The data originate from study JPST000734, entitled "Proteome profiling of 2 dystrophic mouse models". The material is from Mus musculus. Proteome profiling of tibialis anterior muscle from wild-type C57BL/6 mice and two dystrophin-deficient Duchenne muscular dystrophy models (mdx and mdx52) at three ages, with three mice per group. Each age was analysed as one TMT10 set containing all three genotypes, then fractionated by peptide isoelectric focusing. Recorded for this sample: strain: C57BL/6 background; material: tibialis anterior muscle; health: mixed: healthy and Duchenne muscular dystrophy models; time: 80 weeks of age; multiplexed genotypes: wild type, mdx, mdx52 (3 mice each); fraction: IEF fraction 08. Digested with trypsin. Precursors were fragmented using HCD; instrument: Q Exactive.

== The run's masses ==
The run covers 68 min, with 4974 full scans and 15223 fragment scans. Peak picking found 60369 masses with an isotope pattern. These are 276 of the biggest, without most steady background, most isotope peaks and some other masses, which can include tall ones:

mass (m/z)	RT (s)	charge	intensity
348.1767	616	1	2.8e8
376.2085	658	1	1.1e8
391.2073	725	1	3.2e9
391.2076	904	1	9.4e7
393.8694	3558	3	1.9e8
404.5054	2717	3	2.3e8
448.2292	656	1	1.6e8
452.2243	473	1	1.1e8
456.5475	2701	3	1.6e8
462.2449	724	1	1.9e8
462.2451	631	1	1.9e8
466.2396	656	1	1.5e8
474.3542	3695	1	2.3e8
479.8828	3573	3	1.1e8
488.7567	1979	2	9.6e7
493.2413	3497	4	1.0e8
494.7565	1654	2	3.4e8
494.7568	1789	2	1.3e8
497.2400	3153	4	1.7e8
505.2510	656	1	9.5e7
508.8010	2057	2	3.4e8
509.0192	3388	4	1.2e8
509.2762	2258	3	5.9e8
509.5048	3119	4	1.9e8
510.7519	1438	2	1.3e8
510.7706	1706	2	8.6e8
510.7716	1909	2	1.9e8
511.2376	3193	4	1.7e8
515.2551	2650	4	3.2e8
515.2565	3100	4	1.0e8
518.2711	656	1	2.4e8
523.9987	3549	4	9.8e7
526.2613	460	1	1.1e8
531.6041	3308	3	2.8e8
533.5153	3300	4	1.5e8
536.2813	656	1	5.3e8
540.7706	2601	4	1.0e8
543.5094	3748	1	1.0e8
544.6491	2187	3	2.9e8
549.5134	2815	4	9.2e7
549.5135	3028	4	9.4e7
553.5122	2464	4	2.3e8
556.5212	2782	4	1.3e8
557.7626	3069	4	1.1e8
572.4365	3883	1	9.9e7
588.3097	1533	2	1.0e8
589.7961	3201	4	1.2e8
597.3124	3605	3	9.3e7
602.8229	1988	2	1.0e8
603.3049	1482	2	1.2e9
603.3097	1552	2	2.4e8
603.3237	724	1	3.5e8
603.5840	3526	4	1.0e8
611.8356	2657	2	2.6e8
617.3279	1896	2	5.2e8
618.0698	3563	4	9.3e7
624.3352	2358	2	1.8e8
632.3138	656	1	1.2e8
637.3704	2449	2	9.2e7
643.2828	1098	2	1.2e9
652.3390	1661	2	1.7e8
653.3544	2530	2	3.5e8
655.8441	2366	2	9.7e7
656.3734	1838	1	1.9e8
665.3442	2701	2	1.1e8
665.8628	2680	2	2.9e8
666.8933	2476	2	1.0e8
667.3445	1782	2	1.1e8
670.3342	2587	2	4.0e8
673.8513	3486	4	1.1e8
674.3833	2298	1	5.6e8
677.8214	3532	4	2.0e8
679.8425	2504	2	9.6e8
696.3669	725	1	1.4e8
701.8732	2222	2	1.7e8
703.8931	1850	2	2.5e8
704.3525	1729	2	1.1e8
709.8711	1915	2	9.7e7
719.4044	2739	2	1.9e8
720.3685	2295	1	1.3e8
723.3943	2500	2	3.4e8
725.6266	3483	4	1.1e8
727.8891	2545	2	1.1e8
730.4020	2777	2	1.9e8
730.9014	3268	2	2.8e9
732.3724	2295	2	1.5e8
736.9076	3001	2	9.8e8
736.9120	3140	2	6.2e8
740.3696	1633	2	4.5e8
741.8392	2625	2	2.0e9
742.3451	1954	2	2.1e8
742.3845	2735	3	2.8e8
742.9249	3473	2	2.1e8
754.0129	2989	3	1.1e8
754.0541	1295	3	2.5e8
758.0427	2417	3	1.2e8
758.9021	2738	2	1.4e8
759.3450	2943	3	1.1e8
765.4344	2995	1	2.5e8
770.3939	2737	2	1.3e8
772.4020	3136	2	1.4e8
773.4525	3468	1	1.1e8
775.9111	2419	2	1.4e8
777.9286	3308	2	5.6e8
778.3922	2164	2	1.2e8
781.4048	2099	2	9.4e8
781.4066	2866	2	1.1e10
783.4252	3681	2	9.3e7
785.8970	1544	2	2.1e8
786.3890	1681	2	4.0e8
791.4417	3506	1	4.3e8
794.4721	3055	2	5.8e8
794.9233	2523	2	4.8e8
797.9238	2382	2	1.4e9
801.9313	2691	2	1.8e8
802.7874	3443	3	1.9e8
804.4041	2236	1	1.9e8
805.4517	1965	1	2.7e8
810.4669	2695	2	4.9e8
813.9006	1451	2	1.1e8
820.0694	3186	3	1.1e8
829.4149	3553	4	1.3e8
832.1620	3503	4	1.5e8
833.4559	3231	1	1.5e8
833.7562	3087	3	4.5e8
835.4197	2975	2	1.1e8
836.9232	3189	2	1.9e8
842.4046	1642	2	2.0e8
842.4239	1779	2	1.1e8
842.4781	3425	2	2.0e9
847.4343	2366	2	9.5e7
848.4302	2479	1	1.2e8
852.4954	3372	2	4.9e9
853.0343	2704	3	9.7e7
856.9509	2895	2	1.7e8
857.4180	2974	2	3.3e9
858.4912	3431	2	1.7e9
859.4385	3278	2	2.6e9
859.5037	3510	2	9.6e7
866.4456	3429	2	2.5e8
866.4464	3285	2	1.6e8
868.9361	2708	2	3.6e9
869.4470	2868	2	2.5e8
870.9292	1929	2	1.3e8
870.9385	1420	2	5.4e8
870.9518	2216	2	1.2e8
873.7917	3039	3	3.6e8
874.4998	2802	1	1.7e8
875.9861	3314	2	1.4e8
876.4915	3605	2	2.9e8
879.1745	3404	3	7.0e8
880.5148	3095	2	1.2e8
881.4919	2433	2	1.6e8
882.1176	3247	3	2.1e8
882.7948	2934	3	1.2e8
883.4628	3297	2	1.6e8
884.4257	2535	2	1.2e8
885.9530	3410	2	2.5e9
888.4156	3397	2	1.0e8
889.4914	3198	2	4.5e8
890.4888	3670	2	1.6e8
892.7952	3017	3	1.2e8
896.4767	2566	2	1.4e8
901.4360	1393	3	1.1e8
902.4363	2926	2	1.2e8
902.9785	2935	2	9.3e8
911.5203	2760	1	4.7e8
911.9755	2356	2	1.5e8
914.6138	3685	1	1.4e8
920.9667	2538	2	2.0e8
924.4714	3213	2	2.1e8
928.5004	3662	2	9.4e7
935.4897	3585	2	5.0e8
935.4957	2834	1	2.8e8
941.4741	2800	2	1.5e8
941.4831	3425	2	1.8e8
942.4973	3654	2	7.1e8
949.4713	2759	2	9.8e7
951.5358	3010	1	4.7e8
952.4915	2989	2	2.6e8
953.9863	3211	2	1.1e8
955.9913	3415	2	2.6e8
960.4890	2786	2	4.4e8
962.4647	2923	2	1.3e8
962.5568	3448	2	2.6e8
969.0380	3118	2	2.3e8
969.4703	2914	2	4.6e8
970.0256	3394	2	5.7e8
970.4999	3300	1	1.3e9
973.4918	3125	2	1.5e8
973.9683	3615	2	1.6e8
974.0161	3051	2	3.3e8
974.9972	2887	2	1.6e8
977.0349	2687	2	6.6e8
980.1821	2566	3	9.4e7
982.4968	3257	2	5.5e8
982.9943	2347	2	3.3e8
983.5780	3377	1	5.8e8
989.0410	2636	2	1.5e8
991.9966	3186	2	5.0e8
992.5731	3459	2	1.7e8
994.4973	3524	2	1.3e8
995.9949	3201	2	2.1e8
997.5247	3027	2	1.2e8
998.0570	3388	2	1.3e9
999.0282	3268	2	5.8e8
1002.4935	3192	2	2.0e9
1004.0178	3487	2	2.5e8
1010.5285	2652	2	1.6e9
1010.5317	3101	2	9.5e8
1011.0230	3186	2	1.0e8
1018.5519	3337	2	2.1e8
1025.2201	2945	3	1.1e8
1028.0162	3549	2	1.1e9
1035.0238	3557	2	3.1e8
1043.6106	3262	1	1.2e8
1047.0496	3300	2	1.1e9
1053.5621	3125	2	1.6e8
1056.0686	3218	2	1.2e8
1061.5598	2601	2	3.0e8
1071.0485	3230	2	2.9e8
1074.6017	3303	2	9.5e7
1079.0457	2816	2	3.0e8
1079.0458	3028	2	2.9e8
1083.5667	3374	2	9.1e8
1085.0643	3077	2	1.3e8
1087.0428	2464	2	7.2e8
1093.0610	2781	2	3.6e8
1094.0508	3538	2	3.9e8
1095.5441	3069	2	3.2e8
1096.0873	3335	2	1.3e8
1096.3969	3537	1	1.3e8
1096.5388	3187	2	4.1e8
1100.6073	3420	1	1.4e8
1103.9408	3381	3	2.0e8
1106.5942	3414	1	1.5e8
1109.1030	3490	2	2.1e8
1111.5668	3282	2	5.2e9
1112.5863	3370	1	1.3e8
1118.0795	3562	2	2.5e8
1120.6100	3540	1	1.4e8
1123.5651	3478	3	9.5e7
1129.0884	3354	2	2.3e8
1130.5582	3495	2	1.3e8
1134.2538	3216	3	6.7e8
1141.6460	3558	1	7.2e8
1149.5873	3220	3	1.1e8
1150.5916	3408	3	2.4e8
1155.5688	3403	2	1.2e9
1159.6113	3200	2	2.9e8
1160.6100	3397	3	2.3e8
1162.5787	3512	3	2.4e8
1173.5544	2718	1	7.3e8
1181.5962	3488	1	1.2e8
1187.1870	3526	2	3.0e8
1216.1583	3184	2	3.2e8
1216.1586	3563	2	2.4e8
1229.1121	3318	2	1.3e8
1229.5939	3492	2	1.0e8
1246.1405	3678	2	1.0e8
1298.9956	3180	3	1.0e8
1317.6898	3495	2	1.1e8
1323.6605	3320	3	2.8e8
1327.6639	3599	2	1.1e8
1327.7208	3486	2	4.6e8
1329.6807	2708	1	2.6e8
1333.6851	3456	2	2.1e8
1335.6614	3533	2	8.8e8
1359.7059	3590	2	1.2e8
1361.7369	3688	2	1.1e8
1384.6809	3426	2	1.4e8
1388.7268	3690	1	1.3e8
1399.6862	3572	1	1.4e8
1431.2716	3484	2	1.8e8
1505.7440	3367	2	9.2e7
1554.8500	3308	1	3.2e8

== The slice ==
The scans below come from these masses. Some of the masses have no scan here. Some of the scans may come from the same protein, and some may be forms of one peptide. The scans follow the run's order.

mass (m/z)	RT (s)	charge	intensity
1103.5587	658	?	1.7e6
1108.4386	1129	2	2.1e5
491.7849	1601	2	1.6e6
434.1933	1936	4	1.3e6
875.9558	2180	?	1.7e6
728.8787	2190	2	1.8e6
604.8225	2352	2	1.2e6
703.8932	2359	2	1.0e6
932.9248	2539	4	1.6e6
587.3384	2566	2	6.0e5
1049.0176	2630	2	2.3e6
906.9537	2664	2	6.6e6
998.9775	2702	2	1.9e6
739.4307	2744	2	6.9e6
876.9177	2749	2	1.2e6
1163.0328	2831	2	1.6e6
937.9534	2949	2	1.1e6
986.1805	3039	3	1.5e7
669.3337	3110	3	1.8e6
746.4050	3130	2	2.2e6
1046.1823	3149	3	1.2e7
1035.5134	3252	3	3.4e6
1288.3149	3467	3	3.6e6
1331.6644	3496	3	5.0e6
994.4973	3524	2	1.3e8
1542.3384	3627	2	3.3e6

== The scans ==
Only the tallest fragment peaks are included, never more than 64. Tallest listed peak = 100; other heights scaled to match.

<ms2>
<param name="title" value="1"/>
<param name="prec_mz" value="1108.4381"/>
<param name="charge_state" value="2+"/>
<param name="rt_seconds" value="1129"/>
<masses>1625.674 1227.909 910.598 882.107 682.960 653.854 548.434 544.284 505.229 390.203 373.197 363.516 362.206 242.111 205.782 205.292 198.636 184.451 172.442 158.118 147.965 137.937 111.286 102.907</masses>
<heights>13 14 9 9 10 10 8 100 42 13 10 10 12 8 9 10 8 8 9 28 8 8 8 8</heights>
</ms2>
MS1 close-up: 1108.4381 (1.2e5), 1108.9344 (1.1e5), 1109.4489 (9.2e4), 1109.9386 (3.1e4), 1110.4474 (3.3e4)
Interpretation: (+229.16)-C(+57.02)DC(+57.02)SPC(+57.02)GTETC(+57.02)DPQSGR
Match probability: 0.60
Alternatives: none
From: Laminin subunit alpha-5 (Lama5, Q61001), if the peptide is right
Marked peaks:
mz,ion
544.28,y_5
505.23,b_2
390.20,b_1
362.21,a_1

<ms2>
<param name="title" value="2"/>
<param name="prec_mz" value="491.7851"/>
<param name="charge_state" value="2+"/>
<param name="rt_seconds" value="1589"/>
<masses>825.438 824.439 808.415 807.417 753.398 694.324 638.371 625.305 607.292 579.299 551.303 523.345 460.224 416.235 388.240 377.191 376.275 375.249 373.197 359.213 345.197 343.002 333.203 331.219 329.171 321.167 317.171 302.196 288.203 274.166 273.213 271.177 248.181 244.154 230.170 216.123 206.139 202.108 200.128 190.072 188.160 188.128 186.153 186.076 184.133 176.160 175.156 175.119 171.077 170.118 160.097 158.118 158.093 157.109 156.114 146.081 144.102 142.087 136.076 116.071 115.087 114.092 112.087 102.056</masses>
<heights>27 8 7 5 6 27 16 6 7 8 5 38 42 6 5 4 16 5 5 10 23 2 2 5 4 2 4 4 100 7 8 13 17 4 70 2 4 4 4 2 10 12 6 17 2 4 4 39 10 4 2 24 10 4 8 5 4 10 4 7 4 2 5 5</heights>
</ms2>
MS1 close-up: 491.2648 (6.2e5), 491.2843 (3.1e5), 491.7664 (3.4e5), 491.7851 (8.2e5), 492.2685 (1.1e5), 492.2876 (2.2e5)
Interpretation: unknown

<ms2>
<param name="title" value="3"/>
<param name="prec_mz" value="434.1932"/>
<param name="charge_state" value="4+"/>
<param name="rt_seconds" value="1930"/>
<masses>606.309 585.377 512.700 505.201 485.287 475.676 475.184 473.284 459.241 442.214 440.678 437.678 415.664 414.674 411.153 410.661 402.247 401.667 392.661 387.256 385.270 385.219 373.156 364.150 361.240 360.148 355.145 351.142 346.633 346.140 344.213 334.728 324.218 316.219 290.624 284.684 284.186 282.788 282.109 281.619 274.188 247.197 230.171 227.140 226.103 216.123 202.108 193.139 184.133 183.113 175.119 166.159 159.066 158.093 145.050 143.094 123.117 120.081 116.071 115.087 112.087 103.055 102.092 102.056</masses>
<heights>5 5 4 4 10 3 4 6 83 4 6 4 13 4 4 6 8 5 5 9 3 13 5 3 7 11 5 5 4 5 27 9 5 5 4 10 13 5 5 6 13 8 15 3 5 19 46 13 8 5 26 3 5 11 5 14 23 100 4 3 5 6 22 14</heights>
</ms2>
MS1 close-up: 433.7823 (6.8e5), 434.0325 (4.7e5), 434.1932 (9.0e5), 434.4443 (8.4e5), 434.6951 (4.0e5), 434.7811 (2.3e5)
Interpretation: (+229.16)-NDFTEEEEAQVR with a calcium ion in place of two protons (+37.947 Da); the site is not settled
Match probability: 0.90
Alternatives: none
From: S-phase kinase-associated protein 1 (Skp1, Q9WTX5)
Marked peaks:
mz,ion
120.08,imm F
459.24,b_2
344.21,b_1
175.12,y_1
230.17,intact tag
102.06,imm E
274.19,y_2
385.22,y_3-NH3
158.09,y_1-NH3
402.25,y_3
473.28,y_4
440.68,y_7-H2O++
316.22,a_1
112.09,imm R-NH3
346.14,int. DFT-H2O
606.31,b_3
442.21,b_2-NH3
505.20,y_8-H2O++
364.15,int. DFT

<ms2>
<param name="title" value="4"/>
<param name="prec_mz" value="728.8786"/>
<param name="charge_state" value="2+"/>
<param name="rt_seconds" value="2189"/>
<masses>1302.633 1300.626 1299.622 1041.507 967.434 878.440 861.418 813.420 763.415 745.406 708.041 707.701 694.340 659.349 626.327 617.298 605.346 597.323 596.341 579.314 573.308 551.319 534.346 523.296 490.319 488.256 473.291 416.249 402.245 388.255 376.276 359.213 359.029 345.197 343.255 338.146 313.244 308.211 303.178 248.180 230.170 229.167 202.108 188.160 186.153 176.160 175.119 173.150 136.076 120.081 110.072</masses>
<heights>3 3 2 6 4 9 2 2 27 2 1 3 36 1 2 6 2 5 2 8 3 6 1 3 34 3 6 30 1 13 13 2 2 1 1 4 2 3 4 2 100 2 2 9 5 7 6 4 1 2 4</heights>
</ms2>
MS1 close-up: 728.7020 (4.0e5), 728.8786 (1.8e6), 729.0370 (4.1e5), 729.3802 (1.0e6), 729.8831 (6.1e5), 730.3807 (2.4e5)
Interpretation: (+229.16)-WYN(+0.98)GTDNK(+229.16)
Match probability: 0.99
Alternatives: none
From: Aspartate aminotransferase, cytoplasmic (Got1, P05201)
Marked peaks:
mz,ion
230.17,intact tag
694.34,b_3
490.32,y_2
416.25,b_1
763.42,y_5
388.26,a_1
376.28,y_1
878.44,y_6
579.31,b_2
1041.51,y_7
551.32,a_2
473.29,y_2-NH3
967.43,b_6
605.35,y_3
745.41,y_5-H2O
861.42,y_6-NH3
136.08,imm Y

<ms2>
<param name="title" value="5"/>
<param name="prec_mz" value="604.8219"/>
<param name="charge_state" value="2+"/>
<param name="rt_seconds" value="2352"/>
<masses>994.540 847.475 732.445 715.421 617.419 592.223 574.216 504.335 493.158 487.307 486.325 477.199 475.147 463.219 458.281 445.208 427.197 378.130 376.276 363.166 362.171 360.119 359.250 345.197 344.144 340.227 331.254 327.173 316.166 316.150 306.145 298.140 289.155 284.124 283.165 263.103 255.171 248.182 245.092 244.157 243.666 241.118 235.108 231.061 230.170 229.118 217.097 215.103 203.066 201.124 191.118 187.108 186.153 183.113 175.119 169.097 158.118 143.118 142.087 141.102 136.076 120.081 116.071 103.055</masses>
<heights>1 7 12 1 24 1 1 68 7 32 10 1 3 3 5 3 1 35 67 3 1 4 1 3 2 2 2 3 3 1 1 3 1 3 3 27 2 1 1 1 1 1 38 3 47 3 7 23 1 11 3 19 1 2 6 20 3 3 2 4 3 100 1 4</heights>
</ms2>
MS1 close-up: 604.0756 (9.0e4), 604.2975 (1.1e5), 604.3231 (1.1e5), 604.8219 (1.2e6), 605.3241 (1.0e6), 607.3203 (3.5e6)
Interpretation: not identified

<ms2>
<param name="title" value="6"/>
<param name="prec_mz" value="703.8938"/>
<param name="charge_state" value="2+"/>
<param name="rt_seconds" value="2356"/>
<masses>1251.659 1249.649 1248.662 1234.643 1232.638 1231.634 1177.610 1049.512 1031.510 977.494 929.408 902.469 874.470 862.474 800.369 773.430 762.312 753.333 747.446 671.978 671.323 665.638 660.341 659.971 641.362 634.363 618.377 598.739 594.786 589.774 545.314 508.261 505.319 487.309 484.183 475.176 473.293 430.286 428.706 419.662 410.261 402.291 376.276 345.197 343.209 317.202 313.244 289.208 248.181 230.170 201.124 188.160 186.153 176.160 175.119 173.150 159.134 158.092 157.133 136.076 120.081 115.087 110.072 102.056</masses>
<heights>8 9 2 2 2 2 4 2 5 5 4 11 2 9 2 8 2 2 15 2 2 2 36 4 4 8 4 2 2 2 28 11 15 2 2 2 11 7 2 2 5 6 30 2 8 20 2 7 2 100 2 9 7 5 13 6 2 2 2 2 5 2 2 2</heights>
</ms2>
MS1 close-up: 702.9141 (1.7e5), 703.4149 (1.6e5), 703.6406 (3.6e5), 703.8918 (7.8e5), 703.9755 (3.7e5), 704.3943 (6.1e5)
Interpretation: (+229.16)-SIDDLEEK(+229.16)
Match probability: 0.99
Alternatives: none
From: a variant or close relative of Tropomyosin alpha-1 chain (Tpm1, P58771)
Marked peaks:
mz,ion
230.17,intact tag
660.34,b_4
376.28,y_1
545.31,b_3
317.20,b_1
747.45,y_4
505.32,y_2
902.47,b_6
862.47,y_5
634.36,y_3
773.43,b_5
430.29,b_2
289.21,a_1
402.29,a_2
1031.51,b_7
977.49,y_6
487.31,y_2-H2O
874.47,a_6
102.06,imm E

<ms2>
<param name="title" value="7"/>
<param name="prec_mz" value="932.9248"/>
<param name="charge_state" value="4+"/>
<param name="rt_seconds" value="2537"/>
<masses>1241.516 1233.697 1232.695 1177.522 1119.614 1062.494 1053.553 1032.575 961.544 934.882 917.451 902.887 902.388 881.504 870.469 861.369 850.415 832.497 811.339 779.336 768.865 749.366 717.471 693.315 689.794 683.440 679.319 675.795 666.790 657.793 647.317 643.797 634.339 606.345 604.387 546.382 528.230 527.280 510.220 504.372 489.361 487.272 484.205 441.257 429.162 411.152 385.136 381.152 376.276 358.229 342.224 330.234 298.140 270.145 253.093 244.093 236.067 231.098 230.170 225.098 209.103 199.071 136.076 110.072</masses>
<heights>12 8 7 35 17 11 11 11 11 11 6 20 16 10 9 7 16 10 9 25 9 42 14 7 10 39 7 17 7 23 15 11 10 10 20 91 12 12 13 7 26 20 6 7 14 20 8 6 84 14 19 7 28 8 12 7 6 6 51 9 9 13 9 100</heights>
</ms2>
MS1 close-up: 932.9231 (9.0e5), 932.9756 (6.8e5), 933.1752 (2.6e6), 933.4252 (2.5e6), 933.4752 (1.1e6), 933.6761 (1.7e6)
Interpretation: (+229.16)-QEFDTM(+15.99)EDHAGDYTLLQDQEGDM(+15.99)DHGLK(+229.16)
Match probability: 0.90
Alternatives: none
From: Microtubule-associated protein tau (Mapt, P10637)
Marked peaks:
mz,ion
110.07,imm H
546.38,y_3
376.28,y_1
230.17,intact tag
749.37,b_4
683.44,y_4
1177.52,b_8-CH4SO
489.36,y_2
487.27,b_2
342.22,y_4++
850.42,b_5
358.23,b_1
253.09,int. DH
1241.52,b_8
1053.55,y_8-CH4SO
934.88,b_14-NH3++
1062.49,b_7-CH4SO
881.50,y_6-CH4SO
634.34,b_3
689.79,b_9++
606.35,a_3
811.34,b_12++
209.10,int. HA
225.10,int. DH-CO
136.08,imm Y
679.32,y_10-NH3++
244.09,int. QD
330.23,a_1
381.15,int. DHAG

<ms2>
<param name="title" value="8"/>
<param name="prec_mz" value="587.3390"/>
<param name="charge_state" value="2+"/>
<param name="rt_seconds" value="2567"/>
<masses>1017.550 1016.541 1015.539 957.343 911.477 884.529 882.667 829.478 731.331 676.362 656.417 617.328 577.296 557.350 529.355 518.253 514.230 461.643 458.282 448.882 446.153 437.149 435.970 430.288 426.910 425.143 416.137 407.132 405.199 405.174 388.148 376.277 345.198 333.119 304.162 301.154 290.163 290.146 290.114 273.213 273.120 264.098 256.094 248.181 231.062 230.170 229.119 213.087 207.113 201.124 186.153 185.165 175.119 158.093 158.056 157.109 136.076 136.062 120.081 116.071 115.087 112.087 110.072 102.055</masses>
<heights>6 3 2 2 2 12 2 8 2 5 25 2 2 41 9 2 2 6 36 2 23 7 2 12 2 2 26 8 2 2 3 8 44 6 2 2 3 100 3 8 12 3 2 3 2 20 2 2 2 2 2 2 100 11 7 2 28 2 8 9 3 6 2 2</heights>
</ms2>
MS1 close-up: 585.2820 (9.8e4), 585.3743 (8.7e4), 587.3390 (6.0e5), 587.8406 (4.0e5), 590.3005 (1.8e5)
Interpretation: (+229.16)-DLVVIDDR
Match probability: 0.99
Alternatives: none
From: Polyphosphoinositide phosphatase (Fig4, Q91WF7)
Marked peaks:
mz,ion
175.12,y_1
290.15,y_2
345.20,b_1
557.35,b_3
458.28,b_2
656.42,b_4
230.17,intact tag
430.29,a_2
884.53,b_6
273.12,y_2-NH3
158.09,y_1-NH3
529.36,a_3
829.48,y_7
112.09,imm R-NH3
388.15,y_3-NH3
157.11,y_1-H2O
617.33,y_5
229.12,int. ID
201.12,int. ID-CO
518.25,y_4
405.17,y_3
231.06,int. DD

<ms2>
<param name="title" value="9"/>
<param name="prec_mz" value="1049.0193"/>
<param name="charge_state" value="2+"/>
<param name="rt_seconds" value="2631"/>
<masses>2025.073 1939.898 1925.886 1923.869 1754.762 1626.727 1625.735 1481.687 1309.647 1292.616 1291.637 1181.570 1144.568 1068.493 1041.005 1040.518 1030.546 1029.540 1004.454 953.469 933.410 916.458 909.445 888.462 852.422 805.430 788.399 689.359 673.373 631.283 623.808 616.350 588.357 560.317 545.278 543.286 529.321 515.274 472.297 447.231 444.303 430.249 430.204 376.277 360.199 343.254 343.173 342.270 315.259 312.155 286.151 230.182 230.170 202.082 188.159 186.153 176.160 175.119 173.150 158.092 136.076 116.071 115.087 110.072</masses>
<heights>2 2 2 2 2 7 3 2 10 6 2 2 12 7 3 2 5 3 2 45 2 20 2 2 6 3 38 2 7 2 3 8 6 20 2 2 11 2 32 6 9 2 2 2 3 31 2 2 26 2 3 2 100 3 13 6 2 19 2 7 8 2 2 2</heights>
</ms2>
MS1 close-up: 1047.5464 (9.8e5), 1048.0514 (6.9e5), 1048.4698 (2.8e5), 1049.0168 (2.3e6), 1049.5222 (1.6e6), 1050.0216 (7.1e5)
Interpretation: (+229.16)-IEGSGDQIDTYELSGGAR
Match probability: 0.99
Alternatives: none
From: Dynamin-1 (Dnm1, P39053)
Marked peaks:
mz,ion
230.17,intact tag
953.47,y_9
788.40,b_6
472.30,b_2
343.25,b_1
315.26,a_1
916.46,b_7
560.32,y_6
175.12,y_1
1144.57,b_9
529.32,b_3
1309.65,y_12
444.30,a_2
136.08,imm Y
616.35,b_4
1068.49,y_10
158.09,y_1-NH3
673.37,b_5
447.23,y_5
1292.62,y_12-NH3
852.42,y_8
588.36,a_4
360.20,y_4
1029.54,b_8
202.08,int. GSG
1625.74,y_16
286.15,y_3-NH3
888.46,a_7
430.20,y_5-NH3
343.17,y_4-NH3
689.36,y_7
543.29,y_6-NH3
1481.69,y_14
1181.57,y_11
1291.64,y_12-H2O

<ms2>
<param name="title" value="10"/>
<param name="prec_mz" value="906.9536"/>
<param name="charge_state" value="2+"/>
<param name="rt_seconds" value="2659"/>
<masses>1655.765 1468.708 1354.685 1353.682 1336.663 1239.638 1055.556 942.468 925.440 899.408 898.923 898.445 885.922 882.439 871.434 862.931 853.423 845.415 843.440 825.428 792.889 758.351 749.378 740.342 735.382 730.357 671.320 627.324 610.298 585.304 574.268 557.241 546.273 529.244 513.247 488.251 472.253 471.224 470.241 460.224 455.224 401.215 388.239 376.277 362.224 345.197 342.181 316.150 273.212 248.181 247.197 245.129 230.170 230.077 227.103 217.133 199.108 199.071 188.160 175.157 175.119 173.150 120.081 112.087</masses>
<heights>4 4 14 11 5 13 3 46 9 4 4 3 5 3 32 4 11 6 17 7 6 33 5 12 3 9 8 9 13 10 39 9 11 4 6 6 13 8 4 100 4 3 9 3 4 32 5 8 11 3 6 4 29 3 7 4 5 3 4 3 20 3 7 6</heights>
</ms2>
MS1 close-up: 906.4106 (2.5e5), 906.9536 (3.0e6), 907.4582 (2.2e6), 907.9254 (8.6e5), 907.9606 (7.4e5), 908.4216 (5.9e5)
Interpretation: (+229.16)-DDNPSLPPFERPEA
Match probability: 0.99
Alternatives: none
From: Albumin (Alb, P07724)
Marked peaks:
mz,ion
460.22,b_2
942.47,y_8
574.27,b_3
758.35,b_5
871.43,b_6
345.20,b_1
230.17,intact tag
843.44,a_6
1354.69,y_12 isotope
1239.64,y_11
472.25,y_4
740.34,b_5-H2O
1353.68,y_12
853.42,b_6-H2O
546.27,a_3
730.36,y_6-H2O
627.32,int. PPFER
557.24,b_3-NH3
925.44,y_8-NH3
671.32,b_4
316.15,y_3
471.22,int. PPFE
120.08,imm F
227.10,int. PE
112.09,imm R-NH3
845.42,y_7
199.11,int. PE-CO
342.18,int. PPF
749.38,b_11++
1336.66,y_12-NH3
245.13,int. PF
217.13,int. PF-CO
455.22,y_4-NH3
1468.71,y_13
898.45,p-NH3++
1055.56,y_9
230.08,int. DN

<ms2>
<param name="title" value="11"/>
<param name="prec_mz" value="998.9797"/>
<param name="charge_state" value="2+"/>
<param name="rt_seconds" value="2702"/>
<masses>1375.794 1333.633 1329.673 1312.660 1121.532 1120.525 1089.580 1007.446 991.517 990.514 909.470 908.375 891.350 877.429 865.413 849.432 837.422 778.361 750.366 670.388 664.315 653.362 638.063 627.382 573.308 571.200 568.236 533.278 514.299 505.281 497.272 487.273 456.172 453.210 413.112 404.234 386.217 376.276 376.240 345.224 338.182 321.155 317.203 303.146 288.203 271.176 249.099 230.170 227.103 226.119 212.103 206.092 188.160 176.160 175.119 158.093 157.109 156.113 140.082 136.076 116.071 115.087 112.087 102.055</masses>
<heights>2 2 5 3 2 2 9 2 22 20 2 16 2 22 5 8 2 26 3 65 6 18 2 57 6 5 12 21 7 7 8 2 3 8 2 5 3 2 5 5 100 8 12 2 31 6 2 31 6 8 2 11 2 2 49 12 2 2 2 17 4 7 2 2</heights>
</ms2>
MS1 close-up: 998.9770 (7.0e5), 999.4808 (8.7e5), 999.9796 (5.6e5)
Interpretation: (+229.16)-SSEMNVLVPQDDDYR
Match probability: 0.99
Alternatives: none
From: Adenylyl cyclase-associated protein 2 (Cap2, Q9CYT6)
Marked peaks:
mz,ion
338.18,y_2
175.12,y_1
230.17,intact tag
778.36,b_5
991.52,b_7 isotope
877.43,b_6
533.28,b_3
990.51,b_7
136.08,imm Y
908.38,y_7
158.09,y_1-NH3
317.20,b_1
568.24,y_4
1089.58,b_8
453.21,y_3
226.12,int. PQ
321.16,y_2-NH3
849.43,a_6
505.28,a_3
664.32,b_4
571.20,int. PQDDD
404.23,b_2
376.24,a_2
456.17,int. PQDD
750.37,a_5
112.09,imm R-NH3
1121.53,y_9 isotope
1120.53,y_9
102.06,imm E
891.35,y_7-NH3
157.11,y_1-H2O
1007.45,y_8
1333.63,y_11

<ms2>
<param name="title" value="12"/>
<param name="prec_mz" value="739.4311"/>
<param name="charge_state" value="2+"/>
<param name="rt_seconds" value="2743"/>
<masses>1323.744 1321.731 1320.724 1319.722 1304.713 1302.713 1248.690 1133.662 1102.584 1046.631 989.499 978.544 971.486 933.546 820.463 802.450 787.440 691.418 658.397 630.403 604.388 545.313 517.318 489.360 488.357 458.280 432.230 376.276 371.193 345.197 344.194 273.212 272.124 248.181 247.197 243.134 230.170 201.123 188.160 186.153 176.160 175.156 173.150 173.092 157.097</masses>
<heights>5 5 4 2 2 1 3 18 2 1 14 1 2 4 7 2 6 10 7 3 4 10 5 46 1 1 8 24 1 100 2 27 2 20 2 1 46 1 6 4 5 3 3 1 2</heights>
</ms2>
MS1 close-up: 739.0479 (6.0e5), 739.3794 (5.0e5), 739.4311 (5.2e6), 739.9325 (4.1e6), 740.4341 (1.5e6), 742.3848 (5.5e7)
Interpretation: (+229.16)-DISLSVEEK(+229.16)
Match probability: 0.95
Alternatives: none
From: Phosphatidylethanolamine-binding protein 4 (Pebp4, Q9D9G2)
Marked peaks:
mz,ion
345.20,b_1
230.17,intact tag
376.28,y_1
1133.66,y_8
545.31,b_3
820.46,y_5
658.40,b_4
517.32,a_3
933.55,y_6
630.40,a_4
802.45,y_5-H2O
1102.58,b_8
458.28,b_2
201.12,int. IS

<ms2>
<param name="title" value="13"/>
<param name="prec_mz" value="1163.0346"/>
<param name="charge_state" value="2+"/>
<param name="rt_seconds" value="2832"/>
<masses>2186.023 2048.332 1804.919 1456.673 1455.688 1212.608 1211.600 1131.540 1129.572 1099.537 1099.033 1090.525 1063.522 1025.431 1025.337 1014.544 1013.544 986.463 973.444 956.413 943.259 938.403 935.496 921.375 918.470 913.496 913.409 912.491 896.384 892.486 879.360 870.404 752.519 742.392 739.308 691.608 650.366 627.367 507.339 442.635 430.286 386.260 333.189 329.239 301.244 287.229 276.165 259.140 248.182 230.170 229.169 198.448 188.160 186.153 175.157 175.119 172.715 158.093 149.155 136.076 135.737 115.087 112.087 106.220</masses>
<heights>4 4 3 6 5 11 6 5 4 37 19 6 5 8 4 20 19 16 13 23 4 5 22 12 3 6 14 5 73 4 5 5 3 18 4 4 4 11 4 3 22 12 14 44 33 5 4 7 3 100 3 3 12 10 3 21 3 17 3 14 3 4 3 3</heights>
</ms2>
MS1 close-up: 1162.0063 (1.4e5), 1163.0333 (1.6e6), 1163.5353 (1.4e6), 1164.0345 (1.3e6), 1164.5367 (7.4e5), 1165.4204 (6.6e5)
Interpretation: (+229.16)-VTM(+15.99)NDEDM(+15.99)DTYVFAVGTR
Match probability: 0.90
Alternatives: none
From: PAT complex subunit CCDC47 (Ccdc47, Q9D024)
Marked peaks:
mz,ion
230.17,intact tag
329.24,b_1
301.24,a_1
430.29,b_2
175.12,y_1
1014.54,y_9 isotope
1013.54,y_9
742.39,b_5-CH4SO
158.09,y_1-NH3
986.46,b_7-CH4SO
333.19,y_3
136.08,imm Y
627.37,b_4-CH4SO
259.14,y_2-NH3
1211.60,y_11-CH4SO
913.50,y_8 isotope
912.49,y_8
276.17,y_2
650.37,y_6
112.09,imm R-NH3

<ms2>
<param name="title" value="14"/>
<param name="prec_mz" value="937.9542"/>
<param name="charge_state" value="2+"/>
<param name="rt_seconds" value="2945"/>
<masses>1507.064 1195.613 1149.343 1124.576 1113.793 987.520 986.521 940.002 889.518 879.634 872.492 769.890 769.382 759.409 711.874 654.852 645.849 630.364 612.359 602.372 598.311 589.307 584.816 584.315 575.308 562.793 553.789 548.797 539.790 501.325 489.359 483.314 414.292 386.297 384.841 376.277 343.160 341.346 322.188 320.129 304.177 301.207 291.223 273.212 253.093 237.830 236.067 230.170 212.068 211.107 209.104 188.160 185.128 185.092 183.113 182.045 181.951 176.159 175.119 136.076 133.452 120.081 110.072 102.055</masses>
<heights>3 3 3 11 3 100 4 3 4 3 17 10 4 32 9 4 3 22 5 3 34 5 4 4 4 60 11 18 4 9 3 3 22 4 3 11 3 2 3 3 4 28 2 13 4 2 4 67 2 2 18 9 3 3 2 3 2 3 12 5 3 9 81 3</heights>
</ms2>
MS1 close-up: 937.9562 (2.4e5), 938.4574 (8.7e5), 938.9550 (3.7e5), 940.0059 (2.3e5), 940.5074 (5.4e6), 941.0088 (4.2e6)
Interpretation: (+229.16)-AISEELDHALNDMTS
Match probability: 0.99
Alternatives: none
From: Tropomyosin alpha-1 chain (Tpm1, P58771)
Marked peaks:
mz,ion
987.52,b_7
110.07,imm H
230.17,intact tag
562.79,b_8++
598.31,b_9++
759.41,b_5
301.21,b_1
630.36,b_4
414.29,b_2
209.10,int. HA
872.49,b_6
273.21,a_1
553.79,b_8-H2O++
1124.58,b_8
501.33,b_3
711.87,b_11++
589.31,b_9-H2O++
612.36,b_4-H2O
769.38,b_12++
654.85,b_10++
253.09,int. DH
386.30,a_2
322.19,int. HAL
602.37,a_4
1195.61,b_9
483.31,b_3-H2O
343.16,int. LND
320.13,y_3-H2O
185.13,int. AL
645.85,b_10-H2O++
102.06,imm E

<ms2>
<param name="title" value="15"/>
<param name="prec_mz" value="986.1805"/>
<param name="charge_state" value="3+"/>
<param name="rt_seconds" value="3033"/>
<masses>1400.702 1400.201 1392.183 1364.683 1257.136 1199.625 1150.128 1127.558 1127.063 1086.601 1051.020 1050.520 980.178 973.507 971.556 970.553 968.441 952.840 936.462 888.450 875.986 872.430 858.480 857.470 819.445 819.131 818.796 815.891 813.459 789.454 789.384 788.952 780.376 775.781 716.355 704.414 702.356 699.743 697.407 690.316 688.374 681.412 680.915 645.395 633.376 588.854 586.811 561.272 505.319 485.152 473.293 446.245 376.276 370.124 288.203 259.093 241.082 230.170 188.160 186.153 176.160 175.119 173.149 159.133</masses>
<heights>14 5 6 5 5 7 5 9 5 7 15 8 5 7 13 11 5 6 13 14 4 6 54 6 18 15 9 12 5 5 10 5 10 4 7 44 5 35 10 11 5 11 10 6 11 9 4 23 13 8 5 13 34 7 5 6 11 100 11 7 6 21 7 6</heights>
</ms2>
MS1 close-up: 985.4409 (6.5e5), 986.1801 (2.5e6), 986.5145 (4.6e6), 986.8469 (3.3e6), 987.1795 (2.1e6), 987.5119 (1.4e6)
Interpretation: (+229.16)-GTEDELDK(+100.02)YSEALK(+229.16)DAQEK(+229.16)
Match probability: 0.80
Alternatives: none
From: Tropomyosin alpha-1 chain (Tpm1, P58771) (or a close relative), if the peptide is right
Marked peaks:
mz,ion
230.17,intact tag
704.41,y_4
376.28,y_1
819.45,y_5
505.32,y_2
633.38,y_3
681.41,y_8++ isotope
680.92,y_8++
1127.56,b_15++ isotope
588.85,y_6++
645.40,y_7++
789.45,y_10++ isotope
980.18,p-H2O+++
1127.06,b_15++
788.95,y_10++

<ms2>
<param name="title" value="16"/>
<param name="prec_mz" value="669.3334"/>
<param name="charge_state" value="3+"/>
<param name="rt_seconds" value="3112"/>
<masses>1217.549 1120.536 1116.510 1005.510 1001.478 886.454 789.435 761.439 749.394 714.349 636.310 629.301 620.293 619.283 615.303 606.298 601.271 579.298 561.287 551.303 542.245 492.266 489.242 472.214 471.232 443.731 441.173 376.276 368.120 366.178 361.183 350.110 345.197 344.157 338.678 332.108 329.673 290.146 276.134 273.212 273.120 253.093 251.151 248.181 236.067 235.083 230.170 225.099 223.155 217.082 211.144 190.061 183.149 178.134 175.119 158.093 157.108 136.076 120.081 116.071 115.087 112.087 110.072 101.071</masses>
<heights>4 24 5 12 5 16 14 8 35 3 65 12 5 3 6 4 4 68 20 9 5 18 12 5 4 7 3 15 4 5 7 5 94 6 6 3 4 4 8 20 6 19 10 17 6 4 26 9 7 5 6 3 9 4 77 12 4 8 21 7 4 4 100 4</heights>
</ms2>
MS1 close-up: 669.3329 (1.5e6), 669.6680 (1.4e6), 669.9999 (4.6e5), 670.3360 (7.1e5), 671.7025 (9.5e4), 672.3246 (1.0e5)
Interpretation: (+229.16)-N(+0.98)FSPLTDDHLFQADR
Match probability: 0.99
Alternatives: none
From: Protein phosphatase 1 regulatory subunit 3A (Ppp1r3a, Q99MR9)
Marked peaks:
mz,ion
110.07,imm H
345.20,b_1
175.12,y_1
579.30,b_3
636.31,y_5
749.39,y_6
230.17,intact tag
1120.54,b_8
120.08,imm F
561.29,b_3-H2O
253.09,int. DH
492.27,b_2
886.45,y_7
789.44,b_5
489.24,y_4
158.09,y_1-NH3
629.30,b_9++
1005.51,b_7
251.15,int. HL
551.30,a_3
183.15,int. PL-CO
225.10,int. DH-CO
761.44,a_5
276.13,int. FQ
223.16,int. HL-CO
361.18,y_3
443.73,y_7++
273.12,y_2-NH3
344.16,y_3-NH3
211.14,int. PL
1116.51,y_9
366.18,int. DHL
1001.48,y_8
542.25,int. PLTDD
472.21,y_4-NH3
217.08,int. TD
620.29,b_9-H2O++
368.12,int. DDH
290.15,y_2
112.09,imm R-NH3
471.23,y_4-H2O
1217.55,y_10
157.11,y_1-H2O
101.07,imm Q
332.11,int. TDD
714.35,y_12++
619.28,y_5-NH3

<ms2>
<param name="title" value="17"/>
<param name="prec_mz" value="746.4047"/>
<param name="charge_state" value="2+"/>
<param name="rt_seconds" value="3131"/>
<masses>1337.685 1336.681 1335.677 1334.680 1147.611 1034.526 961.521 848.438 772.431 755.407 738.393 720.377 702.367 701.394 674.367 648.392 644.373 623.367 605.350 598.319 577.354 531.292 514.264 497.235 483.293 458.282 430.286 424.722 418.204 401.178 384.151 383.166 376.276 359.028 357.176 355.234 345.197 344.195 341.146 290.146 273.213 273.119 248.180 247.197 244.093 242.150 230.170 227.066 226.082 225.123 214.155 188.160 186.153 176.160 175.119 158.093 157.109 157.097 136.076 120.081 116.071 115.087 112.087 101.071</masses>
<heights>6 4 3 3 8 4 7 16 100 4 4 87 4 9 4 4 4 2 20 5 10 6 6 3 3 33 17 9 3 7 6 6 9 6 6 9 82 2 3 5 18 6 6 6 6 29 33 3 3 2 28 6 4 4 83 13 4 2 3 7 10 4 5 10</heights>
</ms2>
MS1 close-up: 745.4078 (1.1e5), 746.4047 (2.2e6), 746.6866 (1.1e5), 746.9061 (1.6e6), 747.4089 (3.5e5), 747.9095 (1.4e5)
Interpretation: (+229.16)-DLFDQIIQDR
Match probability: 0.75
Alternatives: none
Marked peaks:
mz,ion
772.43,y_6
720.38,b_4
175.12,y_1
345.20,b_1
230.17,intact tag
458.28,b_2
242.15,int. QI
214.16,int. QI-CO
605.35,b_3
430.29,a_2
848.44,b_5
158.09,y_1-NH3
577.35,a_3
101.07,imm Q
355.23,int. QII
1147.61,y_9
120.08,imm F
401.18,y_3-NH3
961.52,b_6
244.09,int. DQ
273.12,y_2-NH3
531.29,y_4
514.26,y_4-NH3
357.18,int. DQI
290.15,y_2
112.09,imm R-NH3
644.37,y_5
755.41,y_6-NH3
157.11,y_1-H2O
1034.53,y_8
702.37,b_4-H2O
483.29,int. QIIQ
418.20,y_3

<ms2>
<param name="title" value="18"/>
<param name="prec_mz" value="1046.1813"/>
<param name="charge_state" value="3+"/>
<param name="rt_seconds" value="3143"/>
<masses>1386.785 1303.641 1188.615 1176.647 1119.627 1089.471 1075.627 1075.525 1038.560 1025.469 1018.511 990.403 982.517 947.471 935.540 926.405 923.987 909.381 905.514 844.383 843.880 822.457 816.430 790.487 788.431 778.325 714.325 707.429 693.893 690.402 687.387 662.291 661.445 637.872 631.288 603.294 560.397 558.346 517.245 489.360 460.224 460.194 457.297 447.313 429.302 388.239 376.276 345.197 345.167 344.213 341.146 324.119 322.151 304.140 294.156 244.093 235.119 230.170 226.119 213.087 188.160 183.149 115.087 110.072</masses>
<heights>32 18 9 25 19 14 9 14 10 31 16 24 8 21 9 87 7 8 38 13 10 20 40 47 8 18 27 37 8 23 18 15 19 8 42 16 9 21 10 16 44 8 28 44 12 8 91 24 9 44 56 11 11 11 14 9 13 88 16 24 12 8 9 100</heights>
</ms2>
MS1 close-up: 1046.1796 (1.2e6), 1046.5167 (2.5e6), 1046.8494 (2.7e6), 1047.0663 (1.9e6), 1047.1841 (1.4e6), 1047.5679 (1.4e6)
Interpretation: (+229.16)-DDGNM(+15.99)PDVPSHPQDPLGPSLDW(+31.99)LK(+229.16)
Match probability: 0.90
Alternatives: none
From: NADH dehydrogenase [ubiquinone] 1 alpha subcomplex subunit 3 (Ndufa3, Q9CQ91)
Marked peaks:
mz,ion
110.07,imm H
376.28,y_1
230.17,intact tag
926.41,b_7-CH4SO
341.15,int. PQD
460.22,b_2
631.29,b_4
707.43,y_3
1386.79,y_10
1025.47,b_8-CH4SO
714.33,b_5-CH4SO
1176.65,y_8
345.20,b_1
990.40,b_7
690.40,y_3-NH3
822.46,y_4
1119.63,y_7
778.33,b_5
489.36,y_2
603.29,a_4
662.29,int. PSHPQD
1089.47,b_8
304.14,int. PSH-H2O
322.15,int. PSH
517.25,b_3
935.54,y_5
693.89,y_10++
923.99,y_14-NH3++

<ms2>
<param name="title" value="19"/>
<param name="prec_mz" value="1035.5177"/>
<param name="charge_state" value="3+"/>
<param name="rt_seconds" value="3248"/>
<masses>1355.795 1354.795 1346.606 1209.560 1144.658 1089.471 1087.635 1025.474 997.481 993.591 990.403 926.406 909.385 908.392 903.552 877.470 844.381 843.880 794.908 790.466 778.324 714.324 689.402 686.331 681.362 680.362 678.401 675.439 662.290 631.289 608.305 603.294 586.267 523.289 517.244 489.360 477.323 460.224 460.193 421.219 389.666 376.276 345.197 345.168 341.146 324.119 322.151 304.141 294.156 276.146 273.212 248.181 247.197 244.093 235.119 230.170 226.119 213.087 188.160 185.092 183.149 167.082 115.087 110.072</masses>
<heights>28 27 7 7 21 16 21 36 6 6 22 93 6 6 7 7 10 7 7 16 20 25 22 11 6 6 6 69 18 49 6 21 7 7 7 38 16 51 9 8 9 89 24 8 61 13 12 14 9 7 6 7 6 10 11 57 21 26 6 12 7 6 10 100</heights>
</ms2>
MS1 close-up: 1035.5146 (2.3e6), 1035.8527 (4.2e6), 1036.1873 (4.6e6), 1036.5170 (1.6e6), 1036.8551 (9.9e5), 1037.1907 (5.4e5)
Against scan 18, the neutral mass is about 31.99 Da lighter. Recurring here: that scan's b_2, b_3, b_4, b_5, b_7, b_8, y_1 and y_2. Moved by the same mass: scan 18's y_3 to 675.44, y_4 to 790.47, y_5 to 903.55, y_7 to 1087.64, y_8 to 1144.66.
Interpretation: (+229.16)-DDGNM(+15.99)PDVPSHPQDPLGPSLDWLK(+229.16)
Match probability: 0.99
Alternatives: none
From: NADH dehydrogenase [ubiquinone] 1 alpha subcomplex subunit 3 (Ndufa3, Q9CQ91)
Marked peaks:
mz,ion
110.07,imm H
926.41,b_7-CH4SO
376.28,y_1
675.44,y_3
341.15,int. PQD
230.17,intact tag
460.22,b_2
631.29,b_4
489.36,y_2
1025.47,b_8-CH4SO
1355.80,y_10 isotope
1354.80,y_10
213.09,int. PD
714.32,b_5-CH4SO
345.20,b_1
990.40,b_7
226.12,int. PQ
603.29,a_4
1087.64,y_7
1144.66,y_8
778.32,b_5
662.29,int. PSHPQD
790.47,y_4
1089.47,b_8
304.14,int. PSH-H2O
185.09,int. PS
322.15,int. PSH
235.12,int. HP
244.09,int. QD
421.22,int. VPSH
1209.56,b_10-CH4SO
517.24,b_3
903.55,y_5
167.08,int. PS-H2O
608.31,int. PQDPLG

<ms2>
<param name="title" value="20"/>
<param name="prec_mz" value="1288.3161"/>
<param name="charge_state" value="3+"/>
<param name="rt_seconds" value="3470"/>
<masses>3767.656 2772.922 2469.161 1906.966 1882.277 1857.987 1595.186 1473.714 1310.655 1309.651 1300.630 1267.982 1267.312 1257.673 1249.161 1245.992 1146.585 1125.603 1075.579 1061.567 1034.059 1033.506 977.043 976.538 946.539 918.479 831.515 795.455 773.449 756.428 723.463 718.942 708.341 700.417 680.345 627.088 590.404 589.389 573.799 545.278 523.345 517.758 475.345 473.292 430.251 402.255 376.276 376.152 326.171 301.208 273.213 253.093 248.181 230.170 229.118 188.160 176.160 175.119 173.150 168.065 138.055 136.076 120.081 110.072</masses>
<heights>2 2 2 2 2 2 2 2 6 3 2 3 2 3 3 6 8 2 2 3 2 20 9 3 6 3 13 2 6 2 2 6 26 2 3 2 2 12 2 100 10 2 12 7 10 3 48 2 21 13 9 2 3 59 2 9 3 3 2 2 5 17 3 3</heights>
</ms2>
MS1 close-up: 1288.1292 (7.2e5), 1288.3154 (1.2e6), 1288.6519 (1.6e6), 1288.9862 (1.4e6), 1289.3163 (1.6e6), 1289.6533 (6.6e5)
Interpretation: (+229.16)-AEDYPIDLYYLM(+15.99)DLSYSM(+15.99)K(+229.16)DDLENVK(+229.16)
Match probability: 0.99
Alternatives: none
From: Integrin beta-1 (Itgb1, P09055)
Marked peaks:
mz,ion
545.28,b_3
230.17,intact tag
376.28,y_1
708.34,b_4
326.17,int. PID
1033.51,b_7
136.08,imm Y
301.21,b_1
831.52,y_5
589.39,y_3
475.35,y_2
430.25,b_2
273.21,a_1
1146.59,b_8
473.29,int. K(+229.16)D
946.54,y_6
680.35,a_4
1061.57,y_7
918.48,b_6
402.26,a_2
1309.65,b_9
376.15,int. DYP
700.42,y_4-H2O
229.12,int. ID

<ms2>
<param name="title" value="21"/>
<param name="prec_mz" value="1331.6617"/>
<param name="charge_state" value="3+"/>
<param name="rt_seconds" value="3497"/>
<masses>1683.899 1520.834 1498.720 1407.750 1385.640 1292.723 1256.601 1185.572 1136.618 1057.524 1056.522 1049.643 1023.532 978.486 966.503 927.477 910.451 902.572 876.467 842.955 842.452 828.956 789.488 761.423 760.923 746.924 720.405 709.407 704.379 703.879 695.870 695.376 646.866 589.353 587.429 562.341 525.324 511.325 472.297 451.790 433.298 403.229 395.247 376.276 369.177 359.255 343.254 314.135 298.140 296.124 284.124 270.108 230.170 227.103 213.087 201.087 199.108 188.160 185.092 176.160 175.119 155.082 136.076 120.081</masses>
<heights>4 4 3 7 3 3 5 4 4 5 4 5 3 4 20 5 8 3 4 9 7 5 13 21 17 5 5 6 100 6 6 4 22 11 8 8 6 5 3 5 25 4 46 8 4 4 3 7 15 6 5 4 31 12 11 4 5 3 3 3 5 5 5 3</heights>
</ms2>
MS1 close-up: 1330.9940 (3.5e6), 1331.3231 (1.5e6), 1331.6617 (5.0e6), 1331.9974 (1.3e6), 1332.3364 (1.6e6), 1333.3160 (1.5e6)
Interpretation: none found

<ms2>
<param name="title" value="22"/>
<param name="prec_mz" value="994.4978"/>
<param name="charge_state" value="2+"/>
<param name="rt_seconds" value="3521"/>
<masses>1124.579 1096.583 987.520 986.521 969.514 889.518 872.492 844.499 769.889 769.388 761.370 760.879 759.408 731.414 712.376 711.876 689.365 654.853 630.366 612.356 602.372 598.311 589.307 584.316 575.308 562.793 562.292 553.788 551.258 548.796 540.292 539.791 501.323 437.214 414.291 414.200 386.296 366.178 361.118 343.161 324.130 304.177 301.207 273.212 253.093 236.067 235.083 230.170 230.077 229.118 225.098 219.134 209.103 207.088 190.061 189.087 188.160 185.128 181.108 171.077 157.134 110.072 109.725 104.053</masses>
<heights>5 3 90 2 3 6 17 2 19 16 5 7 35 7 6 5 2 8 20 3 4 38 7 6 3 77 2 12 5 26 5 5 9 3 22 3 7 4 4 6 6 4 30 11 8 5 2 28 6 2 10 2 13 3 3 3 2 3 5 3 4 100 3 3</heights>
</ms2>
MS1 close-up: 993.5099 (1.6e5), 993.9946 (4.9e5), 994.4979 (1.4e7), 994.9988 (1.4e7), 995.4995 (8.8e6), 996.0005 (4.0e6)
Relative to scan 14, the neutral mass is about 113.09 Da heavier. Shared peaks include that scan's b_6, b_7, b_8, b_8++, b_9++, b_10++, b_11++ and b_12++.
Interpretation: (+229.16)-AISEELDHALNDMTSI
Match probability: 0.99
Alternatives: none
From: Tropomyosin alpha-1 chain (Tpm1, P58771)
Marked peaks:
mz,ion
110.07,imm H
987.52,b_7
562.79,b_8++
598.31,b_9++
759.41,b_5
301.21,b_1
230.17,intact tag
414.29,b_2
630.37,b_4
769.89,b_12++ isotope
872.49,b_6
769.39,b_12++
209.10,int. HA
553.79,b_8-H2O++
273.21,a_1
225.10,int. DH-CO
501.32,b_3
654.85,b_10++
253.09,int. DH
731.41,a_5
760.88,b_12-NH3++
589.31,b_9-H2O++
386.30,a_2
712.38,b_11++ isotope
230.08,int. ND
343.16,int. LND
324.13,int. DHA
1124.58,b_8
711.88,b_11++
181.11,int. HA-CO
157.13,int. AL-CO
361.12,int. NDM
602.37,a_4
366.18,int. LDH
969.51,b_7-H2O
612.36,b_4-H2O
189.09,int. TS
185.13,int. AL
1096.58,a_8
104.05,imm M
437.21,int. LDHA
414.20,int. ALND
171.08,int. TS-H2O
229.12,int. LD
219.13,y_2
844.50,a_6

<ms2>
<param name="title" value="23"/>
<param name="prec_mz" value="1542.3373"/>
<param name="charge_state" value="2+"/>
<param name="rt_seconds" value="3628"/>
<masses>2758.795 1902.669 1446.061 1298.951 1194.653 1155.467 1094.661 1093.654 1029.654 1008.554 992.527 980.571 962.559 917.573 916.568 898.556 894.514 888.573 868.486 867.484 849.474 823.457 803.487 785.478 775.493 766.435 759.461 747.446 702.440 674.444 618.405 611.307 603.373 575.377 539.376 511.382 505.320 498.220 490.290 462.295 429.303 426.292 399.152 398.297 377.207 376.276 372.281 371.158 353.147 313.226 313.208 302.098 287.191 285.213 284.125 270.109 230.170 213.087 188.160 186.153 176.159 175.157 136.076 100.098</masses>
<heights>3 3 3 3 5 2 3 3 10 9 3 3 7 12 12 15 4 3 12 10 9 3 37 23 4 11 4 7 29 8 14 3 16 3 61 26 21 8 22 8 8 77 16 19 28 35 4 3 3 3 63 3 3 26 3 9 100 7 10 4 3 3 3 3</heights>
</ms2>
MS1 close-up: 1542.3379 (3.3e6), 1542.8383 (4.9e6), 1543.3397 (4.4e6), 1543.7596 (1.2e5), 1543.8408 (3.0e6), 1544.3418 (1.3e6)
Interpretation: (+229.16)-M(+15.99)LIYTILPDGEVIADSVNFEIEK(+229.16)
Match probability: 0.99
Alternatives: none
From: Murinoglobulin-1 (Mug1, P28665) (or a close relative)
Marked peaks:
mz,ion
230.17,intact tag
426.29,b_2-CH4SO
539.38,b_3-CH4SO
803.49,b_5-CH4SO
376.28,y_1
702.44,b_4-CH4SO
377.21,b_1
490.29,b_2
505.32,y_2
603.37,b_3
399.15,int. PDGE
618.41,y_3
917.57,b_6-CH4SO isotope
916.57,b_6-CH4SO
766.44,b_4
867.48,b_5
1029.65,b_7-CH4SO
849.47,b_5-H2O
270.11,int. PDG
1008.55,y_6
462.30,a_2
498.22,int. PDGEV
962.56,b_6-H2O
747.45,y_4
1194.65,y_8
894.51,y_5
1094.66,b_7 isotope
611.31,int. PDGEVI
980.57,b_6
302.10,int. DGE
1093.65,b_7
136.08,imm Y
575.38,a_3

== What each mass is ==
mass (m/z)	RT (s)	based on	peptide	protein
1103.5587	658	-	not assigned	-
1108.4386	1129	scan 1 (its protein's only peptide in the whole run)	(+229.16)-C(+57.02)DC(+57.02)SPC(+57.02)GTETC(+57.02)DPQSGR (uncertain)	Lama5, if the peptide is right (rests on one peptide)
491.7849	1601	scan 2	not assigned	-
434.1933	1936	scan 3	(+229.16)-NDFTEEEEAQVR + a calcium ion in place of two protons (+37.947 Da) (site open)	Skp1
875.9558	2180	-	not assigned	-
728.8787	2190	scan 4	(+229.16)-WYN(+0.98)GTDNK(+229.16)	Got1
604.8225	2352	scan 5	not assigned	-
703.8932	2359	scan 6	(+229.16)-SIDDLEEK(+229.16)	a variant or close relative of Tpm1
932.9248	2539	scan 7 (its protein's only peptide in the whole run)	(+229.16)-QEFDTM(+15.99)EDHAGDYTLLQDQEGDM(+15.99)DHGLK(+229.16)	Mapt (rests on one peptide)
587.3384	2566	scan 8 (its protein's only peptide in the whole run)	(+229.16)-DLVVIDDR	Fig4 (rests on one peptide)
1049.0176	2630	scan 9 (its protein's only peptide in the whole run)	(+229.16)-IEGSGDQIDTYELSGGAR	Dnm1 (rests on one peptide)
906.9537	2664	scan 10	(+229.16)-DDNPSLPPFERPEA	Alb
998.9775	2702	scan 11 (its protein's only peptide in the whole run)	(+229.16)-SSEMNVLVPQDDDYR	Cap2 (rests on one peptide)
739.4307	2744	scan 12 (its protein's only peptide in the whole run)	(+229.16)-DISLSVEEK(+229.16)	Pebp4 (rests on one peptide)
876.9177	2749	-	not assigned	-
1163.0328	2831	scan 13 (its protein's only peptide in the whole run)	(+229.16)-VTM(+15.99)NDEDM(+15.99)DTYVFAVGTR	Ccdc47 (rests on one peptide)
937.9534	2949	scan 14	(+229.16)-AISEELDHALNDMTS	Tpm1
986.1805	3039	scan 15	(+229.16)-GTEDELDK(+100.02)YSEALK(+229.16)DAQEK(+229.16) (uncertain)	Tpm1 (or a close relative), if the peptide is right
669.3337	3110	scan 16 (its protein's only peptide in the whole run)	(+229.16)-N(+0.98)FSPLTDDHLFQADR	Ppp1r3a (rests on one peptide)
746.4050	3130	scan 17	(+229.16)-DLFDQIIQDR (uncertain)	-
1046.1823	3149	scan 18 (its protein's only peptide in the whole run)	(+229.16)-DDGNM(+15.99)PDVPSHPQDPLGPSLDW(+31.99)LK(+229.16)	Ndufa3 (rests on one peptide)
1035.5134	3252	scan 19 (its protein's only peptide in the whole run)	(+229.16)-DDGNM(+15.99)PDVPSHPQDPLGPSLDWLK(+229.16)	Ndufa3 (rests on one peptide)
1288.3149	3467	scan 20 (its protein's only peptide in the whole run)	(+229.16)-AEDYPIDLYYLM(+15.99)DLSYSM(+15.99)K(+229.16)DDLENVK(+229.16)	Itgb1 (rests on one peptide)
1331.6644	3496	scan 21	not assigned	-
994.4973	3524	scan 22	(+229.16)-AISEELDHALNDMTSI	Tpm1
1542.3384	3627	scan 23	(+229.16)-M(+15.99)LIYTILPDGEVIADSVNFEIEK(+229.16)	Mug1 (or a close relative)

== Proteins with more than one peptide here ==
- Scans 6, 14 and 22: 3 peptides of Tropomyosin alpha-1 chain (Tpm1, P58771) or of its close relatives. Scan 15 may belong here too.